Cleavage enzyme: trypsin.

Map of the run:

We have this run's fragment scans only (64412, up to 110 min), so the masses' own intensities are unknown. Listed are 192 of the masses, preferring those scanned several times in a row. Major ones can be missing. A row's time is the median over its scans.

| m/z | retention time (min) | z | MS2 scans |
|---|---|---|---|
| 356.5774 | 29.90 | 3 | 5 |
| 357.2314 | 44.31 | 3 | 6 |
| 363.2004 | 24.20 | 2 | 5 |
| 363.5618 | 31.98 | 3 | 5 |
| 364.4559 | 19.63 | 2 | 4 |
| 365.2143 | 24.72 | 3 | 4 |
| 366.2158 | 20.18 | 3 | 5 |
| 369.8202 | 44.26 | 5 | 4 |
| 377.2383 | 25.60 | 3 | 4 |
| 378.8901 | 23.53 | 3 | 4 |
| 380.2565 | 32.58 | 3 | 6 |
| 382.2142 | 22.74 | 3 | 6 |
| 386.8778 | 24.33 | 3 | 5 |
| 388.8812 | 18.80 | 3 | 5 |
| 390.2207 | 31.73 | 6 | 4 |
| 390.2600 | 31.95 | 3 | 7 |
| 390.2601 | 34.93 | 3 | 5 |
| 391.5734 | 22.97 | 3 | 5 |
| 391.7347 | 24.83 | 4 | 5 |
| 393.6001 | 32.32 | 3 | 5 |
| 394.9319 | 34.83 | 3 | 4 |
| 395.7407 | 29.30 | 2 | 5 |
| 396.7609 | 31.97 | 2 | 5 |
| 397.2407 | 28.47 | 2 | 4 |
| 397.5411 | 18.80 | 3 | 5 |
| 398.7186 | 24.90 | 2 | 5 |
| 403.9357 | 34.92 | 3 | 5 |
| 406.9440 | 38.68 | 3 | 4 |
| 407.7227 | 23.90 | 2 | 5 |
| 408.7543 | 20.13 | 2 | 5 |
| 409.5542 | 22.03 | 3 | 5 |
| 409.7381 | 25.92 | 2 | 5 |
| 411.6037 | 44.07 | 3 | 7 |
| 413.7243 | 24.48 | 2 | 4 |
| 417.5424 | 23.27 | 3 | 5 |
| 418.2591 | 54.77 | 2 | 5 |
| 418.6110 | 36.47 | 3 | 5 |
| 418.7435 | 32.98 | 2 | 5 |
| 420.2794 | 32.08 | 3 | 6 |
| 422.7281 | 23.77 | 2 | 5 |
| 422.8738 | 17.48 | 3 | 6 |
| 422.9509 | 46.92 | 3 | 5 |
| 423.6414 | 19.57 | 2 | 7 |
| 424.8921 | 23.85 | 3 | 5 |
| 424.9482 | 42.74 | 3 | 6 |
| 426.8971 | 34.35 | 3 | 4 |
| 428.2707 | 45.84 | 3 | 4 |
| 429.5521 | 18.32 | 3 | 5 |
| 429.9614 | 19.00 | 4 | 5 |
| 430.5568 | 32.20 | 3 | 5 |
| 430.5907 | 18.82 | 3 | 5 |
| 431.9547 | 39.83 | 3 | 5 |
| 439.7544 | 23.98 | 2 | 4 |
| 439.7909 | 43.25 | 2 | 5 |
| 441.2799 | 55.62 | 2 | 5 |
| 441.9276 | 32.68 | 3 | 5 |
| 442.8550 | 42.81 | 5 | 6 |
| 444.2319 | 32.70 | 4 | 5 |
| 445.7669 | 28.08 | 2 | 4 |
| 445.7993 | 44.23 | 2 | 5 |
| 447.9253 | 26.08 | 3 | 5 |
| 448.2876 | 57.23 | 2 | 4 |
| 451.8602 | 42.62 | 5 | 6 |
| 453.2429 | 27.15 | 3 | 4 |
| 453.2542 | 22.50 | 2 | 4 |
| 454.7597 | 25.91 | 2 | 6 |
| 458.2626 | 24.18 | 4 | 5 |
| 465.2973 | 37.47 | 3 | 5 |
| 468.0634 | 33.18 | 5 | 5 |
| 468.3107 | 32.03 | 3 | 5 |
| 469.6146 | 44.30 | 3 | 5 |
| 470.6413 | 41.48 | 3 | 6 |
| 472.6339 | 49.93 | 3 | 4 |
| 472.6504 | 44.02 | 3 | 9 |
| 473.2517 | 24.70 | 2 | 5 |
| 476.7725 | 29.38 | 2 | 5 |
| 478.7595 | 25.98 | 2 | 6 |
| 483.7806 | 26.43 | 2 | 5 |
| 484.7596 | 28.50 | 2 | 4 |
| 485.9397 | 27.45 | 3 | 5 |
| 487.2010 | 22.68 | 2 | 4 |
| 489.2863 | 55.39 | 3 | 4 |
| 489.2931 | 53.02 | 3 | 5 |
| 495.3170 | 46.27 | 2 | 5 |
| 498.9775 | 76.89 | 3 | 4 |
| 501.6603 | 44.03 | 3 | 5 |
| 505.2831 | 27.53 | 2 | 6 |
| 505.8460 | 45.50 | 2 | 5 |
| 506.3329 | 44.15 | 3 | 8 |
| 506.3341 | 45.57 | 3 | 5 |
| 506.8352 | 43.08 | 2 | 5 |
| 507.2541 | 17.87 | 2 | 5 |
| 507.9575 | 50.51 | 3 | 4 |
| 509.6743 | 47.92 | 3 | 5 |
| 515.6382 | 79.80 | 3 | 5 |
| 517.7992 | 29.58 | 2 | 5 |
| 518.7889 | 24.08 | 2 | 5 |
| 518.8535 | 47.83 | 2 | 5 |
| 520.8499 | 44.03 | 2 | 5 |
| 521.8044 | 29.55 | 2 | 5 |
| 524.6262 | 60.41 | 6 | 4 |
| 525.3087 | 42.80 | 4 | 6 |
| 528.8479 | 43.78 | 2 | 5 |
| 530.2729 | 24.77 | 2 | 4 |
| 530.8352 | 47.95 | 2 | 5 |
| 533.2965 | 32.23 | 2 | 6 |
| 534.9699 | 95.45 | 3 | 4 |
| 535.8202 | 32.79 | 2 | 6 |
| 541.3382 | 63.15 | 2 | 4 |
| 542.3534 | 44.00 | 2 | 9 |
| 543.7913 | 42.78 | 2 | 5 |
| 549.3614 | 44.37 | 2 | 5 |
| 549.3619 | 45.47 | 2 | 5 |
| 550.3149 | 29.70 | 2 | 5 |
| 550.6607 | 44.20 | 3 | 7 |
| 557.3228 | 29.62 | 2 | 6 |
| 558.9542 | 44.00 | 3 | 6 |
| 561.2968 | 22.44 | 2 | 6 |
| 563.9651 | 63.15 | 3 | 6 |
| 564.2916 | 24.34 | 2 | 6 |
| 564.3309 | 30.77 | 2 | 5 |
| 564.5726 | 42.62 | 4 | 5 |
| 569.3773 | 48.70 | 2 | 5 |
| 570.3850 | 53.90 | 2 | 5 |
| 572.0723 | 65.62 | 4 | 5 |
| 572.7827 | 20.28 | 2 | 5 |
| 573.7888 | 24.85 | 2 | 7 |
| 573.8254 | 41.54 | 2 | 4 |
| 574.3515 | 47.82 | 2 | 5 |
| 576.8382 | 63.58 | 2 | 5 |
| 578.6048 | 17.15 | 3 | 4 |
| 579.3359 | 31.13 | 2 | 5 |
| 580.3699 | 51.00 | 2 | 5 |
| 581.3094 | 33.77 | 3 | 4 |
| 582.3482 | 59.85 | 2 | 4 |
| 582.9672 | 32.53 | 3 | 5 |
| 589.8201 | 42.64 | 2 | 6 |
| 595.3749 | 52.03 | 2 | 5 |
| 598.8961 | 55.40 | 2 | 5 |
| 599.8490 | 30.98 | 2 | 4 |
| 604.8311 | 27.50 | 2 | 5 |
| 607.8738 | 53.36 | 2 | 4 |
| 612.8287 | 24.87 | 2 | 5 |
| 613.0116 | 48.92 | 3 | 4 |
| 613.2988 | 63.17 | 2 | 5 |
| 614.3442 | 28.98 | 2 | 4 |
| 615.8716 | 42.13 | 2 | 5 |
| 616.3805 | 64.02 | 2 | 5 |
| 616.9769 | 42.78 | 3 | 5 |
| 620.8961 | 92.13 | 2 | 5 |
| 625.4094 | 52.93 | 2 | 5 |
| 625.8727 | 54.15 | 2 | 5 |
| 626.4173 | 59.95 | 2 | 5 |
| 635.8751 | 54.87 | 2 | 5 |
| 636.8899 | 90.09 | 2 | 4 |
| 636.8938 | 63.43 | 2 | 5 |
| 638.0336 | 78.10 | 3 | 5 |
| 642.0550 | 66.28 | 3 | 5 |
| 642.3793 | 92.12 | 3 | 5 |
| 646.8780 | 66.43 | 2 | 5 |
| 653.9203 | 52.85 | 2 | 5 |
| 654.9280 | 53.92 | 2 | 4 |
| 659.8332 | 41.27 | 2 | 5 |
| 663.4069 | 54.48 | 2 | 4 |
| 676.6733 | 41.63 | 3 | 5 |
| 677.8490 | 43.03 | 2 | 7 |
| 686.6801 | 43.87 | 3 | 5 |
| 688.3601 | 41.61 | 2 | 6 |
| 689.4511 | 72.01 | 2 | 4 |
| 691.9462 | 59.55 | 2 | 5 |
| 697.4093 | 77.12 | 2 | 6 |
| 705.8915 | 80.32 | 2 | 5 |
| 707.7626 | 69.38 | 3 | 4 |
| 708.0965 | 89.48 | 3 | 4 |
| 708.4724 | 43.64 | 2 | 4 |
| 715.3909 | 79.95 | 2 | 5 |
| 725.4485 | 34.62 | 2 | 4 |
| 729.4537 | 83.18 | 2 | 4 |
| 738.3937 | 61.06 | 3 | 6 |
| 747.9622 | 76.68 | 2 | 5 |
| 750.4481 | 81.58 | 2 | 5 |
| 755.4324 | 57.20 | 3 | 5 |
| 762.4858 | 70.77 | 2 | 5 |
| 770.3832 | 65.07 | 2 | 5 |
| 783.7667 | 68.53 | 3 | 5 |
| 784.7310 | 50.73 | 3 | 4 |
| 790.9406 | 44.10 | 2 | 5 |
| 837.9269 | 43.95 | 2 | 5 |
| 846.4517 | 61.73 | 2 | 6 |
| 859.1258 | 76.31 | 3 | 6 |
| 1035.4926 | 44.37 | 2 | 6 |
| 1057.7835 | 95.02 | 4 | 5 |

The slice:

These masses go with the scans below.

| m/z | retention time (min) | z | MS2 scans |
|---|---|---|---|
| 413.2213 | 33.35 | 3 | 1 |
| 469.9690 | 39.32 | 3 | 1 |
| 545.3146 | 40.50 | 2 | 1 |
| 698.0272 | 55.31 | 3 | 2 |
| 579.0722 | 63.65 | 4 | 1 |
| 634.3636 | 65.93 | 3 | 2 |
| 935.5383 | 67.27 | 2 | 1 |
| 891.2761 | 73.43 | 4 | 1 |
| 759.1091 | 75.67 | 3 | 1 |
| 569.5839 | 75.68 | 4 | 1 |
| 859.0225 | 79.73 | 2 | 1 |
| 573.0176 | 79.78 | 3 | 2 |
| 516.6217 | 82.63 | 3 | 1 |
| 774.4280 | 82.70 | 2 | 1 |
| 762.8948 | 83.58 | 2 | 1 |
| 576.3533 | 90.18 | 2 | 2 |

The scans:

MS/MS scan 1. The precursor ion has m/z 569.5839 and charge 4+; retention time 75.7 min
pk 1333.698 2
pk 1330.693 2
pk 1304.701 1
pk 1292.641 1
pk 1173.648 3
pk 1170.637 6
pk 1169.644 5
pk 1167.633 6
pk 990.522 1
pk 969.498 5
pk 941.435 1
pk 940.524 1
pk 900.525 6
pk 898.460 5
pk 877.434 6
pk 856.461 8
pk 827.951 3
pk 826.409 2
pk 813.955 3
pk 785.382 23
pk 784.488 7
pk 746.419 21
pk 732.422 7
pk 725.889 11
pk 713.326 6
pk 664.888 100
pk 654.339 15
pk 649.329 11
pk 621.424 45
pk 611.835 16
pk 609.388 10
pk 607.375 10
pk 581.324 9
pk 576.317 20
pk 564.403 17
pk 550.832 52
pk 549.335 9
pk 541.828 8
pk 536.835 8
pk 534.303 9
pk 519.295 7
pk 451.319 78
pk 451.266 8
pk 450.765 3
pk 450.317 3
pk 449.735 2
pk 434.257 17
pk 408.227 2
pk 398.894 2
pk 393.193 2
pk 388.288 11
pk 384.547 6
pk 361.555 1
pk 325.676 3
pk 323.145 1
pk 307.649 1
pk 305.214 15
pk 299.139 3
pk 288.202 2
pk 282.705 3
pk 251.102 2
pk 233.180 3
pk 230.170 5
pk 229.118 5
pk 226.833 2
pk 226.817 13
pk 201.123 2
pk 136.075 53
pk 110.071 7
Fragment matches:
- 451.319: y1
- 564.403: y2
- 282.705: y2^2
- 621.424: y3
- 784.488: y4
- 434.257: b1
- 581.324: b2
- 550.832: b4^2
- 607.375: b5^2
- 664.888: b6^2
- 746.419: b7^2
- 827.951: b8^2
- 856.461: b9^2
- 541.828: b4-H2O^2
- 201.123: int LD-CO
- 229.118: int LD
- 136.075: imm. Y
- 305.214: intact tag
ID: [TMTpro]-EFSK[TMTpro]LDYYGLK[TMTpro]
Confidence: firm
Likely interfering peptide: [TMTpro]-YADMLAMSAK[TMTpro] [z=3] - y3 609.388, b3 654.339, b4 785.382, b5 898.460, b6 969.498

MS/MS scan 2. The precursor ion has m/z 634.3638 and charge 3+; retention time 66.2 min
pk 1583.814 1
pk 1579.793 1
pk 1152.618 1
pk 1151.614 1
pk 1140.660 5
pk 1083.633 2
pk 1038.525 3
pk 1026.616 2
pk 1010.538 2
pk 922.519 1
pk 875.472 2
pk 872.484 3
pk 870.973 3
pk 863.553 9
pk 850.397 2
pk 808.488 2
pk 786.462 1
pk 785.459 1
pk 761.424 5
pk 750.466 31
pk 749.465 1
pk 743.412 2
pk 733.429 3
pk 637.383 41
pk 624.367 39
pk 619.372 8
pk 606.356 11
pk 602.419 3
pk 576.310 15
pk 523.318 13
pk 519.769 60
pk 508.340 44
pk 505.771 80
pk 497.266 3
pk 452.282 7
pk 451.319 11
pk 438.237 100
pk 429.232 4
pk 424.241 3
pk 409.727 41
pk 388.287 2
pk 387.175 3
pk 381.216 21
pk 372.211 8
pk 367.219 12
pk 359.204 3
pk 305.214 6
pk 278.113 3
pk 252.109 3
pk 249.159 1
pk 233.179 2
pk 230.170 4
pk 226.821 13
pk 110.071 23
Fragment matches:
- 451.319: y1
- 508.340: y2
- 637.383: y3
- 750.466: y4
- 863.553: y5
- 1026.616: y6
- 1083.633: y7
- 1140.660: y8
- 452.282: b1
- 523.318: b2
- 624.367: b3
- 761.424: b4
- 381.216: b4^2
- 409.727: b5^2
- 875.472: b6
- 438.237: b6^2
- 1038.525: b7
- 519.769: b7^2
- 1151.614: b8
- 576.310: b8^2
- 619.372: y3-H2O
- 606.356: b3-H2O
- 743.412: b4-H2O
- 372.211: b4-H2O^2
- 429.232: b6-H2O^2
- 733.429: a4
- 1010.538: a7
- 252.109: int HGG
- 278.113: int GGY
- 110.071: imm. H
- 305.214: intact tag
- 1152.618: b8 iso1
ID: [TMTpro]-FATHGGYLLQ[Deamidated]GK[TMTpro]
Confidence: firm

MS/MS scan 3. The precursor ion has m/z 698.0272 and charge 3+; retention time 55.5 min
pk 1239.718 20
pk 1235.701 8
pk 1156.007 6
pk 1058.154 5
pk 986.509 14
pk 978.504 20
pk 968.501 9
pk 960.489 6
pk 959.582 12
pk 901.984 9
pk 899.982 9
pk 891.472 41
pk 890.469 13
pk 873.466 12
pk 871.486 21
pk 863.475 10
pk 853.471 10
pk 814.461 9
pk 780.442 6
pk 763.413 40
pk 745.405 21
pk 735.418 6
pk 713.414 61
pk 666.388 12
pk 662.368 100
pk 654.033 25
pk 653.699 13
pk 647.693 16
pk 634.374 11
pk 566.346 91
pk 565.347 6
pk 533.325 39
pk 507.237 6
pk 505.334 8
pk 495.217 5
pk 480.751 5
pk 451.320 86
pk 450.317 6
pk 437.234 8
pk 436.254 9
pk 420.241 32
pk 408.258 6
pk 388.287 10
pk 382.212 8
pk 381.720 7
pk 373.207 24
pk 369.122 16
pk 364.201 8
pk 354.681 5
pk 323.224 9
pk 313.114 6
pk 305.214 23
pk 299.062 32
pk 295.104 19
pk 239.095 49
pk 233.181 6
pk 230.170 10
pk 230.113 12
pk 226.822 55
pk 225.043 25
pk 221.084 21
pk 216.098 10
Fragment matches:
- 451.320: y1
- 566.346: y2
- 713.414: y3
- 814.461: y4
- 871.486: y5
- 986.509: y6
- 420.241: b1
- 533.325: b2
- 662.368: b3
- 763.413: b4
- 891.472: b5
- 978.504: b6
- 853.471: y5-H2O
- 968.501: y6-H2O
- 745.405: b4-H2O
- 873.466: b5-H2O
- 960.489: b6-H2O
- 505.334: a2
- 634.374: a3
- 735.418: a4
- 863.475: a5
- 216.098: int QS
- 230.113: int TQ
- 305.214: intact tag
ID: [TMTpro]-DLETQSQDGTFDK[TMTpro]
Confidence: firm

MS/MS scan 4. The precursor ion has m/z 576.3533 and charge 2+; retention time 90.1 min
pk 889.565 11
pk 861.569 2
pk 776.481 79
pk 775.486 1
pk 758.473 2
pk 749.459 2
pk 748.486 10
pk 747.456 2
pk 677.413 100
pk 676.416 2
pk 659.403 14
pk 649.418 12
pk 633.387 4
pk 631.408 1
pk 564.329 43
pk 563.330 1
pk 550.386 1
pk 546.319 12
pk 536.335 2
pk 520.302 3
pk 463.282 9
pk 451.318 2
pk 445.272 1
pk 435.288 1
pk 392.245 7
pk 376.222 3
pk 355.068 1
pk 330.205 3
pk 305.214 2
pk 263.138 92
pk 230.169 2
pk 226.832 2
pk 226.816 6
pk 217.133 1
Fragment matches:
- 263.138: y2
- 376.222: y3
- 392.245: b1
- 463.282: b2
- 564.329: b3
- 677.413: b4
- 776.481: b5
- 889.565: b6
- 445.272: b2-H2O
- 546.319: b3-H2O
- 659.403: b4-H2O
- 758.473: b5-H2O
- 435.288: a2
- 536.335: a3
- 649.418: a4
- 748.486: a5
- 861.569: a6
- 305.214: intact tag
ID: [TMTpro]-SATLVIPF
Confidence: firm

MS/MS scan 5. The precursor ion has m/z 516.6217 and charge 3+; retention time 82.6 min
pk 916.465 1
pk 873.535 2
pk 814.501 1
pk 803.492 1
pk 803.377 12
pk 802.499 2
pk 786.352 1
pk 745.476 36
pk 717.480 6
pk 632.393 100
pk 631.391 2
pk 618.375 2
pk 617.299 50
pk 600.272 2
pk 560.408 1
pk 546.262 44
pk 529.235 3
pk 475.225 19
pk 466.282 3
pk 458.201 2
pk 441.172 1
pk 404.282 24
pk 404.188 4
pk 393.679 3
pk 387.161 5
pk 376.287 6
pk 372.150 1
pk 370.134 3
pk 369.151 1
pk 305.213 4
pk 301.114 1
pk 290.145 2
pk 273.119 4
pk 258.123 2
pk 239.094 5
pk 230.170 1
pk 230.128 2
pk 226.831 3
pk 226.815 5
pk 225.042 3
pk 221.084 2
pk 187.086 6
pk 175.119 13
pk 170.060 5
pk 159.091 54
Fragment matches:
- 175.119: y1
- 290.145: y2
- 404.188: y3
- 475.225: y4
- 546.262: y5
- 617.299: y6
- 803.377: y7
- 916.465: y8
- 404.282: b1
- 632.393: b3
- 745.476: b4
- 273.119: y2-NH3
- 387.161: y3-NH3
- 458.201: y4-NH3
- 529.235: y5-NH3
- 600.272: y6-NH3
- 786.352: y7-NH3
- 393.679: y7-NH3^2
- 376.287: a1
- 717.480: a4
- 230.128: int WA-CO
- 258.123: int WA
- 301.114: int AND
- 372.150: int AAND
- 159.091: imm. W
- 305.213: intact tag
ID: [TMTpro]-VIDIWAAANDR
Confidence: firm

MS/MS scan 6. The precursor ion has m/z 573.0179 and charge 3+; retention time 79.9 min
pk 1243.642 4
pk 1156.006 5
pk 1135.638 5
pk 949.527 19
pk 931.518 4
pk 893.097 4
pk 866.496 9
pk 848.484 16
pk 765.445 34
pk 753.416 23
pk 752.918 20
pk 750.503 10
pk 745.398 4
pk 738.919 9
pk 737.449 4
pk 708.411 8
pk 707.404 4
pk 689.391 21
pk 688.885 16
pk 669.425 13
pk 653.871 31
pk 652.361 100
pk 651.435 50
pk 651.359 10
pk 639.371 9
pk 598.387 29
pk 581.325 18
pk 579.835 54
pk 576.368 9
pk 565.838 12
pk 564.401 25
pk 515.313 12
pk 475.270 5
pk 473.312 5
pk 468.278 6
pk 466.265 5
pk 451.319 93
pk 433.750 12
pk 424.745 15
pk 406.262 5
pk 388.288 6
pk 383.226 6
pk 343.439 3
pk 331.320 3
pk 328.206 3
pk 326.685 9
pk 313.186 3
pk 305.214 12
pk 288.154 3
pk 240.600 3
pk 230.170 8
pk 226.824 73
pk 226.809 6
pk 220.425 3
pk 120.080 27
Fragment matches:
- 451.319: y1
- 564.401: y2
- 651.435: y3
- 750.503: y4
- 581.325: b2
- 652.361: b3
- 765.445: b4
- 866.496: b5
- 848.484: b5-H2O
- 949.527: b6-H2O
- 1135.638: b8-H2O
- 406.262: a1
- 737.449: a4
- 288.154: int TVS
- 120.080: imm. F
- 305.214: intact tag
ID: [TMTpro]-EFAITTVSLK[TMTpro]
Confidence: firm

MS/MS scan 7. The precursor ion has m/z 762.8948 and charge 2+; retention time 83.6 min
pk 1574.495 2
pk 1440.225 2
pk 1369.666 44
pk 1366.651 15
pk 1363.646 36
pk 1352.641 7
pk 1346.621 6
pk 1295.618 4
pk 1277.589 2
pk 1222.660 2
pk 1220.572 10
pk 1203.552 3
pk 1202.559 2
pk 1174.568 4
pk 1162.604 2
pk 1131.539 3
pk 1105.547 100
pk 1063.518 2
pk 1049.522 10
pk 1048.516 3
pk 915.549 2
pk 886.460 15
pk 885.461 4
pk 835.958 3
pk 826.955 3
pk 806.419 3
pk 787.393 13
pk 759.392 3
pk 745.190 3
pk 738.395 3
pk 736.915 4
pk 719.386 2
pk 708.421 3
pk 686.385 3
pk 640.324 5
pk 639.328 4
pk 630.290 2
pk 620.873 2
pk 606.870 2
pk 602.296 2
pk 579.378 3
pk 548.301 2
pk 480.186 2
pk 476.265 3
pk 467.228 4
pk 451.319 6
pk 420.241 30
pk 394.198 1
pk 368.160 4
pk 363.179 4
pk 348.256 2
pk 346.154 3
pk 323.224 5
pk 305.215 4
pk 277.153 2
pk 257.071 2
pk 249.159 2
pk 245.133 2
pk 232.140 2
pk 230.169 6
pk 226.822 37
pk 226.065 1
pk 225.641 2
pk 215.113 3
Fragment matches:
- 232.140: y2
- 363.179: y3
- 476.265: y4
- 639.328: y5
- 738.395: y6
- 885.461: y7
- 1048.516: y8
- 1105.547: y9
- 420.241: b1
- 640.324: b3
- 787.393: b4
- 886.460: b5
- 1049.522: b6
- 1162.604: b7
- 215.113: y2-NH3
- 346.154: y3-NH3
- 245.133: int LM
- 249.159: int YL-CO
- 277.153: int YL
- 368.160: int GYF
- 467.228: int GYFV
- 305.215: intact tag
ID: [TMTpro]-N[Deamidated]GYFVYLMGR
Confidence: firm

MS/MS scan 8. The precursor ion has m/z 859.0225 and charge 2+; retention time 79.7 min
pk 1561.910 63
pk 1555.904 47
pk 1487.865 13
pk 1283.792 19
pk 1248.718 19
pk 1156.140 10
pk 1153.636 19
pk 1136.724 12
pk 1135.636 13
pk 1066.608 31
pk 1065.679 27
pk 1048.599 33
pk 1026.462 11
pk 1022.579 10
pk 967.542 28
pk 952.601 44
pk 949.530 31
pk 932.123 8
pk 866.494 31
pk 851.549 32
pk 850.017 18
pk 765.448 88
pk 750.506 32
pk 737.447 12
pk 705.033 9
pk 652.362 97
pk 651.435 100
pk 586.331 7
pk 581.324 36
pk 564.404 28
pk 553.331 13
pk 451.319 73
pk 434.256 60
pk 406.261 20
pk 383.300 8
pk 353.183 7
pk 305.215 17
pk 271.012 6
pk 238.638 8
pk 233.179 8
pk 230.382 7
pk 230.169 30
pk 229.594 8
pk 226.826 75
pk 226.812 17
The same neutral mass as scan 6, at another charge and at about the same time. The peaks in common include that scan's b2, b3, b4, b5, y1, y2, y3 and y4.
Fragment matches:
- 451.319: y1
- 564.404: y2
- 651.435: y3
- 750.506: y4
- 851.549: y5
- 952.601: y6
- 1065.679: y7
- 1136.724: y8
- 1283.792: y9
- 434.256: b1
- 581.324: b2
- 652.362: b3
- 765.448: b4
- 866.494: b5
- 967.542: b6
- 1066.608: b7
- 1153.636: b8
- 949.530: b6-H2O
- 1048.599: b7-H2O
- 1135.636: b8-H2O
- 1248.718: b9-H2O
- 406.261: a1
- 553.331: a2
- 737.447: a4
- 850.017: prec-H2O^2
- 305.215: intact tag
ID: [TMTpro]-EFAITTVSLK[TMTpro]
Confidence: firm

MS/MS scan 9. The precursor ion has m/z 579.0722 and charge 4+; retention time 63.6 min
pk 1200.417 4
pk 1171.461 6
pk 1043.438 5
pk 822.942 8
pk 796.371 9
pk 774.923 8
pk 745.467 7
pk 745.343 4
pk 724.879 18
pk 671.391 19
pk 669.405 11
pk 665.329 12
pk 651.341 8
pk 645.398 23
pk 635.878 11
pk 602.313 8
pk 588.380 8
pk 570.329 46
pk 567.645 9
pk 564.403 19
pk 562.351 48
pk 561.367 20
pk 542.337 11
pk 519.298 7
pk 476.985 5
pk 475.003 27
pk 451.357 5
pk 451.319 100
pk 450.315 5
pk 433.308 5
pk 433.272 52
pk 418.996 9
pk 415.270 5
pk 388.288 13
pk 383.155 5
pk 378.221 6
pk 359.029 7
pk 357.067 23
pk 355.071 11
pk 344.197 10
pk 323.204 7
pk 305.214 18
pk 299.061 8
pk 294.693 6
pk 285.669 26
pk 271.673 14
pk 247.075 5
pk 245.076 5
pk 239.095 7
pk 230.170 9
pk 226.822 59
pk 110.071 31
Fragment matches:
- 451.319: y1
- 588.380: y2
- 294.693: y2^2
- 645.398: y3
- 323.204: y3^2
- 651.341: y9^2
- 724.879: y10^2
- 822.942: y12^2
- 433.272: b1
- 570.329: b2
- 285.669: b2^2
- 669.405: b3
- 433.308: y1-H2O
- 542.337: a2
- 245.076: int DE
- 344.197: int PVF
- 110.071: imm. H
- 305.214: intact tag
ID: [TMTpro]-QHVPVFVT[Dehydrated]DEMVGHK[TMTpro]
Confidence: speculative
Also possible: [TMTpro]-QHVPVFVTD[Dehydrated]EMVGHK[TMTpro], speculative; [TMTpro]-QHVPVFVTDE[Dehydrated]MVGHK[TMTpro], speculative

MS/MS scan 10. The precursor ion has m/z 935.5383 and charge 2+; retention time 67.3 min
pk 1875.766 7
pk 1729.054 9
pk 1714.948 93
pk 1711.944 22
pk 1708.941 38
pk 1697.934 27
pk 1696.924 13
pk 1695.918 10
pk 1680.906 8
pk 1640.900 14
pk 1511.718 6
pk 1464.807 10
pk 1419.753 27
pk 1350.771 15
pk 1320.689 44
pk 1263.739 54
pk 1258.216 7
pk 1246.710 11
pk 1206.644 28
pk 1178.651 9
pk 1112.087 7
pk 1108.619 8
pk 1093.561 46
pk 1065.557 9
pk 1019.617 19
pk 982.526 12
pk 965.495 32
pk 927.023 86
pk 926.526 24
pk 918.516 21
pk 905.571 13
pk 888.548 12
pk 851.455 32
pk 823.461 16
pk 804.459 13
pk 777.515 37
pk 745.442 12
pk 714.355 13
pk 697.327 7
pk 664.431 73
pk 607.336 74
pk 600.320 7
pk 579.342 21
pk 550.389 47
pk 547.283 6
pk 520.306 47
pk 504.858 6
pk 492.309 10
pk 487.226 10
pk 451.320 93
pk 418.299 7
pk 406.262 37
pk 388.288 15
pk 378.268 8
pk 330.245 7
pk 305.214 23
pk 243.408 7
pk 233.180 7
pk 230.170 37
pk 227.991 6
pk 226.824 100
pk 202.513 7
Fragment matches:
- 451.320: y1
- 550.389: y2
- 664.431: y3
- 777.515: y4
- 905.571: y5
- 1019.617: y6
- 1263.739: y8
- 1350.771: y9
- 1464.807: y10
- 406.262: b1
- 520.306: b2
- 607.336: b3
- 851.455: b5
- 965.495: b6
- 1093.561: b7
- 1206.644: b8
- 1320.689: b9
- 1419.753: b10
- 888.548: y5-NH3
- 1246.710: y8-NH3
- 378.268: a1
- 492.309: a2
- 579.342: a3
- 823.461: a5
- 1178.651: a8
- 926.526: prec-H2O^2
- 927.023: prec-NH3^2
- 487.226: int PFNQ
- 714.355: int PFNQLN
- 305.214: intact tag
ID: [TMTpro]-TNSPFNQLNVK[TMTpro]
Confidence: firm

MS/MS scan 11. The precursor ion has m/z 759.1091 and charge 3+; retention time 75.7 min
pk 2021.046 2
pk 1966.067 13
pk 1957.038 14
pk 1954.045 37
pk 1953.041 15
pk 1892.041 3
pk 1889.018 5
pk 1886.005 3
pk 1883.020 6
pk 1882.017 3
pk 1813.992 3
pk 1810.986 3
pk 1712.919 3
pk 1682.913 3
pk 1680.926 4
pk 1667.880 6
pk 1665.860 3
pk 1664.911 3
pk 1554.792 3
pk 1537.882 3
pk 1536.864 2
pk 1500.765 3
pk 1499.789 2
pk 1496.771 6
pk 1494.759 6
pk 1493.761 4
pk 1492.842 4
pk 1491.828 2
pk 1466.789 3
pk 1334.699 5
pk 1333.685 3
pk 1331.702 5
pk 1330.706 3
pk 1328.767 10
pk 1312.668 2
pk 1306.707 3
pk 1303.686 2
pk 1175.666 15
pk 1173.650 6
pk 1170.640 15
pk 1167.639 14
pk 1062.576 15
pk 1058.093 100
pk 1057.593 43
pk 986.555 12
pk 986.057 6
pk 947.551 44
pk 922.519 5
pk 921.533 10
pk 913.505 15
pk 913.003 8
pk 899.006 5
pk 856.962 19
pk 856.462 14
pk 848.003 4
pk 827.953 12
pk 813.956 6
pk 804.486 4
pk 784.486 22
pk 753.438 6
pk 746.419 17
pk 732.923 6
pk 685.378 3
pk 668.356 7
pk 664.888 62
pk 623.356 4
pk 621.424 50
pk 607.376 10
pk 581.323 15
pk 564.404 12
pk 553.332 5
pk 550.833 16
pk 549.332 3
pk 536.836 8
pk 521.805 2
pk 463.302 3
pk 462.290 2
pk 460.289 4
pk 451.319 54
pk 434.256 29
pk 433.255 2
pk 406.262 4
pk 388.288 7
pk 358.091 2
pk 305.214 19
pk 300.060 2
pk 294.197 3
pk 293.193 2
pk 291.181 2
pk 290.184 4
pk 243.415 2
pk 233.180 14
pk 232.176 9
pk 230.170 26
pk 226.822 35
Same neutral mass as scan 1, at another charge and at about the same time. The peaks in common include that scan's b6^2, b7^2, b8^2, b9^2, y1, y2, y3 and y4.
Fragment matches:
- 451.319: y1
- 564.404: y2
- 621.424: y3
- 784.486: y4
- 947.551: y5
- 1062.576: y6
- 1175.666: y7
- 804.486: y8^2
- 848.003: y9^2
- 921.533: y10^2
- 434.256: b1
- 581.323: b2
- 668.356: b3
- 550.833: b4^2
- 607.376: b5^2
- 1328.767: b6
- 664.888: b6^2
- 1491.828: b7
- 746.419: b7^2
- 827.953: b8^2
- 856.462: b9^2
- 913.003: b10^2
- 406.262: a1
- 553.332: a2
- 753.438: prec-NH3^3
- 305.214: intact tag
- 856.962: b9^2 iso1
- 913.505: b10^2 iso1
- 1492.842: b7 iso1
ID: [TMTpro]-EFSK[TMTpro]LDYYGLK[TMTpro]
Confidence: firm

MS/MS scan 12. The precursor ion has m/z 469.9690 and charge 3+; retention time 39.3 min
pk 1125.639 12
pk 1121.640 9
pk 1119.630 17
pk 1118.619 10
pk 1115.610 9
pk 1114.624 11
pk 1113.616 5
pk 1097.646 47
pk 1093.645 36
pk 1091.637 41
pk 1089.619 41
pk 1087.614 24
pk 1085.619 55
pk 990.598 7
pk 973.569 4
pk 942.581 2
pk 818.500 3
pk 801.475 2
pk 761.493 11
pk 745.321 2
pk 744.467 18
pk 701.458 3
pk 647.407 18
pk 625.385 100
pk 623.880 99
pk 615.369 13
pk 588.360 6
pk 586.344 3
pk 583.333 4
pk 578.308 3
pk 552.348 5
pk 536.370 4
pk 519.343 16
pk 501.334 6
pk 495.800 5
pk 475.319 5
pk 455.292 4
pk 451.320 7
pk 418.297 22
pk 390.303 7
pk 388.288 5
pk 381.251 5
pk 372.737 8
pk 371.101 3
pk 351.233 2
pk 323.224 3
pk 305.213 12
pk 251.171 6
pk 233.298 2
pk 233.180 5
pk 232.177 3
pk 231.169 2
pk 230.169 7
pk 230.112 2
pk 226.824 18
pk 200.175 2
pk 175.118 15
Fragment matches:
- 175.118: y1
- 761.493: y4
- 381.251: y4^2
- 990.598: y6
- 495.800: y6^2
- 418.297: b1
- 519.343: b2
- 647.407: b3
- 801.475: b5
- 372.737: y4-NH3^2
- 973.569: y6-NH3
- 501.334: b2-H2O
- 390.303: a1
- 305.213: intact tag
ID: [TMTpro]-LTQPGK[TMTpro]R
Confidence: good

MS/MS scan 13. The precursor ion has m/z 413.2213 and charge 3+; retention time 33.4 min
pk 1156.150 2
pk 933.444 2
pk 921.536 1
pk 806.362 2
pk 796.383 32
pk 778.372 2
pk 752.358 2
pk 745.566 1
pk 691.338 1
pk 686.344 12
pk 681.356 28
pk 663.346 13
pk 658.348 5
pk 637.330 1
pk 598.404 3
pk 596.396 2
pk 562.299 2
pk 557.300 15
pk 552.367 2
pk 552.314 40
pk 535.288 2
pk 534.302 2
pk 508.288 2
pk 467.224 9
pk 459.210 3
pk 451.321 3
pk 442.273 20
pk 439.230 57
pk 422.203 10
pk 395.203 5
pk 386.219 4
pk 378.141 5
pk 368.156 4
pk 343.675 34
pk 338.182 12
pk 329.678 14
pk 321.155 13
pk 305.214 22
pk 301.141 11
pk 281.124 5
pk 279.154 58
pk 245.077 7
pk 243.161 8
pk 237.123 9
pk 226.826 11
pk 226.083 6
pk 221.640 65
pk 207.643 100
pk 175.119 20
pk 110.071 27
Fragment matches:
- 175.119: y1
- 338.182: y2
- 439.230: y3
- 552.314: y4
- 681.356: y5
- 796.383: y6
- 442.273: b1
- 221.640: b1^2
- 557.300: b2
- 279.154: b2^2
- 686.344: b3
- 343.675: b3^2
- 321.155: y2-NH3
- 422.203: y3-NH3
- 534.302: y4-H2O
- 535.288: y4-NH3
- 663.346: y5-H2O
- 778.372: y6-H2O
- 658.348: a3
- 245.077: int DE
- 459.210: int DEIT
- 110.071: imm. H
- 305.214: intact tag
ID: [TMTpro]-HDEITYR
Confidence: firm

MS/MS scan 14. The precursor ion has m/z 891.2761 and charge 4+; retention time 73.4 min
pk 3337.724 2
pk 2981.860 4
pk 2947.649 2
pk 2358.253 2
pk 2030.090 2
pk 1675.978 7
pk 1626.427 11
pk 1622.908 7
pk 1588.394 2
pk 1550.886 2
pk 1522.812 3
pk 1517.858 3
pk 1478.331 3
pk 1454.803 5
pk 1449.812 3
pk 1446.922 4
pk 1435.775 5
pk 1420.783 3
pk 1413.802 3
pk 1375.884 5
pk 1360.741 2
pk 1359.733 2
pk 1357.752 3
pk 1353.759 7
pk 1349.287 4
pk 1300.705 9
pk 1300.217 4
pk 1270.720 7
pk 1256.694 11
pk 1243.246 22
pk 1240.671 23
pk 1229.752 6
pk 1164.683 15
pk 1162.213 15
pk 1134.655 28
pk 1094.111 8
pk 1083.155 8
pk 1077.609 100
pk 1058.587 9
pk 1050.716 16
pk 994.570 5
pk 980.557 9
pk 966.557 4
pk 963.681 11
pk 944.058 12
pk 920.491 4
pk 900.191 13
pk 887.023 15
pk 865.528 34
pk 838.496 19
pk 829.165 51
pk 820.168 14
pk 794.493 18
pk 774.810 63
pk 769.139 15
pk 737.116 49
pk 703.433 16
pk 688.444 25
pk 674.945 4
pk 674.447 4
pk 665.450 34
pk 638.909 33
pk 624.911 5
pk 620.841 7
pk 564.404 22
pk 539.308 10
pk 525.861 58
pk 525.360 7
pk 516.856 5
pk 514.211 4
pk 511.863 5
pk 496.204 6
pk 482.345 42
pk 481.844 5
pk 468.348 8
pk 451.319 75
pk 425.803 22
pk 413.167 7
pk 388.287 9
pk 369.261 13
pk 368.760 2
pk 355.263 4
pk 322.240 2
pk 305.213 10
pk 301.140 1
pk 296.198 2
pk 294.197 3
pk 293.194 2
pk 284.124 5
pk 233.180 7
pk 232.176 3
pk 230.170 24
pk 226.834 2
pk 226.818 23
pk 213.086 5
Fragment matches:
- 451.319: y1
- 564.404: y2
- 665.450: y3
- 794.493: y4
- 865.528: y5
- 980.557: y6
- 1077.609: y7
- 539.308: y7^2
- 1240.671: y8
- 620.841: y8^2
- 1353.759: y9
- 1454.803: y10
- 944.058: y11^2
- 1058.587: y13^2
- 1094.111: y14^2
- 1256.694: y17^2
- 1300.217: y18^2
- 369.261: b1^2
- 425.803: b2^2
- 963.681: b3
- 482.345: b3^2
- 1050.716: b4
- 525.861: b4^2
- 638.909: b6^2
- 1375.884: b7
- 688.444: b7^2
- 1446.922: b8
- 1675.978: b10
- 838.496: b10^2
- 703.433: b11^3
- 737.116: b12^3
- 774.810: b13^3
- 1243.246: b14^2
- 829.165: b14^3
- 1349.287: b16^2
- 966.557: b18^3
- 516.856: b4-H2O^2
- 887.023: prec-NH3^4
- 213.086: int PD
- 284.124: int PDA
- 413.167: int PDAE
- 514.211: int PDAET
- 305.213: intact tag
ID: [TMTpro]-K[TMTpro]LLSPEVANDK[TMTpro]TLYPDAETIK[TMTpro]
Confidence: firm

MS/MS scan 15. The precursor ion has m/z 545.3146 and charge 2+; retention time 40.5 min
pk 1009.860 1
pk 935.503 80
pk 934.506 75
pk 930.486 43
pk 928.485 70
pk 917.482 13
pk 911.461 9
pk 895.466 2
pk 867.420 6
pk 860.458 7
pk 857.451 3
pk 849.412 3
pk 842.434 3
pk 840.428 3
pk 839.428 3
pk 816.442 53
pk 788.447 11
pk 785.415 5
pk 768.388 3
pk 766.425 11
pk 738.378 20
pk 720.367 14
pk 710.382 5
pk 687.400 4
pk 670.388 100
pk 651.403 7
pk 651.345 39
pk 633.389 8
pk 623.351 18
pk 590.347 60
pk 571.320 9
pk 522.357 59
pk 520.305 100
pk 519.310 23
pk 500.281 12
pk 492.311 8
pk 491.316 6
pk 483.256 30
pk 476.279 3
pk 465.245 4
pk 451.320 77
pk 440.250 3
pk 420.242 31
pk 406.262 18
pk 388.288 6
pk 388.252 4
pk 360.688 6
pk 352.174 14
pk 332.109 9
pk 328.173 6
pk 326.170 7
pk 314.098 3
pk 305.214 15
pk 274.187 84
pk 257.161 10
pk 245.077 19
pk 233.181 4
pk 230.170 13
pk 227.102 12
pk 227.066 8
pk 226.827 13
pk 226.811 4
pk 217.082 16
Fragment matches:
- 274.187: y2
- 500.281: y4
- 571.320: y5
- 670.388: y6
- 420.242: b1
- 519.310: b2
- 590.347: b3
- 687.400: b4
- 816.442: b5
- 257.161: y2-NH3
- 483.256: y4-NH3
- 491.316: a2
- 788.447: a5
- 326.170: int PEV
- 305.214: intact tag
ID: [TMTpro]-DVAPEVR
Confidence: tentative
Likely interfering peptide: [TMTpro]-TNMSEDEAK[TMTpro] [z=3] - y1 451.320, b2 520.305, y2 522.357, b3 651.345, y3 651.403, b4 738.378, y4 766.425, b5 867.420, y5 895.466

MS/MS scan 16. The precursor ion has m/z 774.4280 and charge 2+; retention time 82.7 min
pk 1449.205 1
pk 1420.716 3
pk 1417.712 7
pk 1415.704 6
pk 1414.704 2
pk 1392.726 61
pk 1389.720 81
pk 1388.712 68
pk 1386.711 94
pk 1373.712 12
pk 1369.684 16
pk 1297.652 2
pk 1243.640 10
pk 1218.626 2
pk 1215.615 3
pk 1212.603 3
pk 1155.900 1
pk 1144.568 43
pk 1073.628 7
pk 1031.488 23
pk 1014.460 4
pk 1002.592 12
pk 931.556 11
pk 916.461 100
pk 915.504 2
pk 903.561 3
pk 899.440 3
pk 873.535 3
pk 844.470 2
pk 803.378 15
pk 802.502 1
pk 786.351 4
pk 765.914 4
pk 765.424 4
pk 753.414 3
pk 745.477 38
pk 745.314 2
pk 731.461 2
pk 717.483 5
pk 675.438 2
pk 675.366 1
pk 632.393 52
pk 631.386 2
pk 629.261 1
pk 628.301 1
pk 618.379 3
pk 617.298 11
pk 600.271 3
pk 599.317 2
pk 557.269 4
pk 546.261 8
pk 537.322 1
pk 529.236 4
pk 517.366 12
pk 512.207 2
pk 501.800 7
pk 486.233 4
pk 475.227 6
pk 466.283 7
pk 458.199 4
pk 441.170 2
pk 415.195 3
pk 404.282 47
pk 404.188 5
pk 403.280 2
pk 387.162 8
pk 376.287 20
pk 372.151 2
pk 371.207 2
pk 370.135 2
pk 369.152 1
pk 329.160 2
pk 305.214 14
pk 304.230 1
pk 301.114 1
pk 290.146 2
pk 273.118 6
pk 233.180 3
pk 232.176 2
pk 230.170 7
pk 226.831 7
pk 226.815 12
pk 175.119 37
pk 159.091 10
The same neutral mass as scan 5, in a different charge state and at about the same time. Recurring here: scan 5's y1, y2, y3, y4, y5, y6, y7 and y8.
Fragment matches:
- 175.119: y1
- 290.146: y2
- 404.188: y3
- 475.227: y4
- 546.261: y5
- 617.298: y6
- 803.378: y7
- 916.461: y8
- 1031.488: y9
- 1144.568: y10
- 404.282: b1
- 517.366: b2
- 632.393: b3
- 745.477: b4
- 931.556: b5
- 1002.592: b6
- 1073.628: b7
- 273.118: y2-NH3
- 387.162: y3-NH3
- 458.199: y4-NH3
- 529.236: y5-NH3
- 600.271: y6-NH3
- 786.351: y7-NH3
- 899.440: y8-NH3
- 1014.460: y9-NH3
- 376.287: a1
- 717.483: a4
- 903.561: a5
- 765.424: prec-H2O^2
- 765.914: prec-NH3^2
- 301.114: int AND
- 329.160: int WAA
- 371.207: int IWA
- 372.151: int AAND
- 415.195: int DIW
- 486.233: int DIWA
- 159.091: imm. W
- 305.214: intact tag
ID: [TMTpro]-VIDIWAAANDR
Confidence: firm

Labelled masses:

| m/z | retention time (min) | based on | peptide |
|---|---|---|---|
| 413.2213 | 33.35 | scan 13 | [TMTpro]-HDEITYR |
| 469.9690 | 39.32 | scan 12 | [TMTpro]-LTQPGK[TMTpro]R |
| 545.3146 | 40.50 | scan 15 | [TMTpro]-DVAPEVR (uncertain) |
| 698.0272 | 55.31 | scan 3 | [TMTpro]-DLETQSQDGTFDK[TMTpro] |
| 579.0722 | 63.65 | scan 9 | [TMTpro]-QHVPVFVT[Dehydrated]DEMVGHK[TMTpro] (site uncertain) |
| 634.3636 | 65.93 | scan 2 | [TMTpro]-FATHGGYLLQ[Deamidated]GK[TMTpro] |
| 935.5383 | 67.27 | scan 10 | [TMTpro]-TNSPFNQLNVK[TMTpro] |
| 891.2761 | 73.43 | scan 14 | [TMTpro]-K[TMTpro]LLSPEVANDK[TMTpro]TLYPDAETIK[TMTpro] |
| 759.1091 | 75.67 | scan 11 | [TMTpro]-EFSK[TMTpro]LDYYGLK[TMTpro] |
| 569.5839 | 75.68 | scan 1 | [TMTpro]-EFSK[TMTpro]LDYYGLK[TMTpro] |
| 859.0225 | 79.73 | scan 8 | [TMTpro]-EFAITTVSLK[TMTpro] |
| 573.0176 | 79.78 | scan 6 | [TMTpro]-EFAITTVSLK[TMTpro] |
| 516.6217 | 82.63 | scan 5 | [TMTpro]-VIDIWAAANDR |
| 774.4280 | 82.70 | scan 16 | [TMTpro]-VIDIWAAANDR |
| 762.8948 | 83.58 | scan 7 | [TMTpro]-N[Deamidated]GYFVYLMGR |
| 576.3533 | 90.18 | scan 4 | [TMTpro]-SATLVIPF |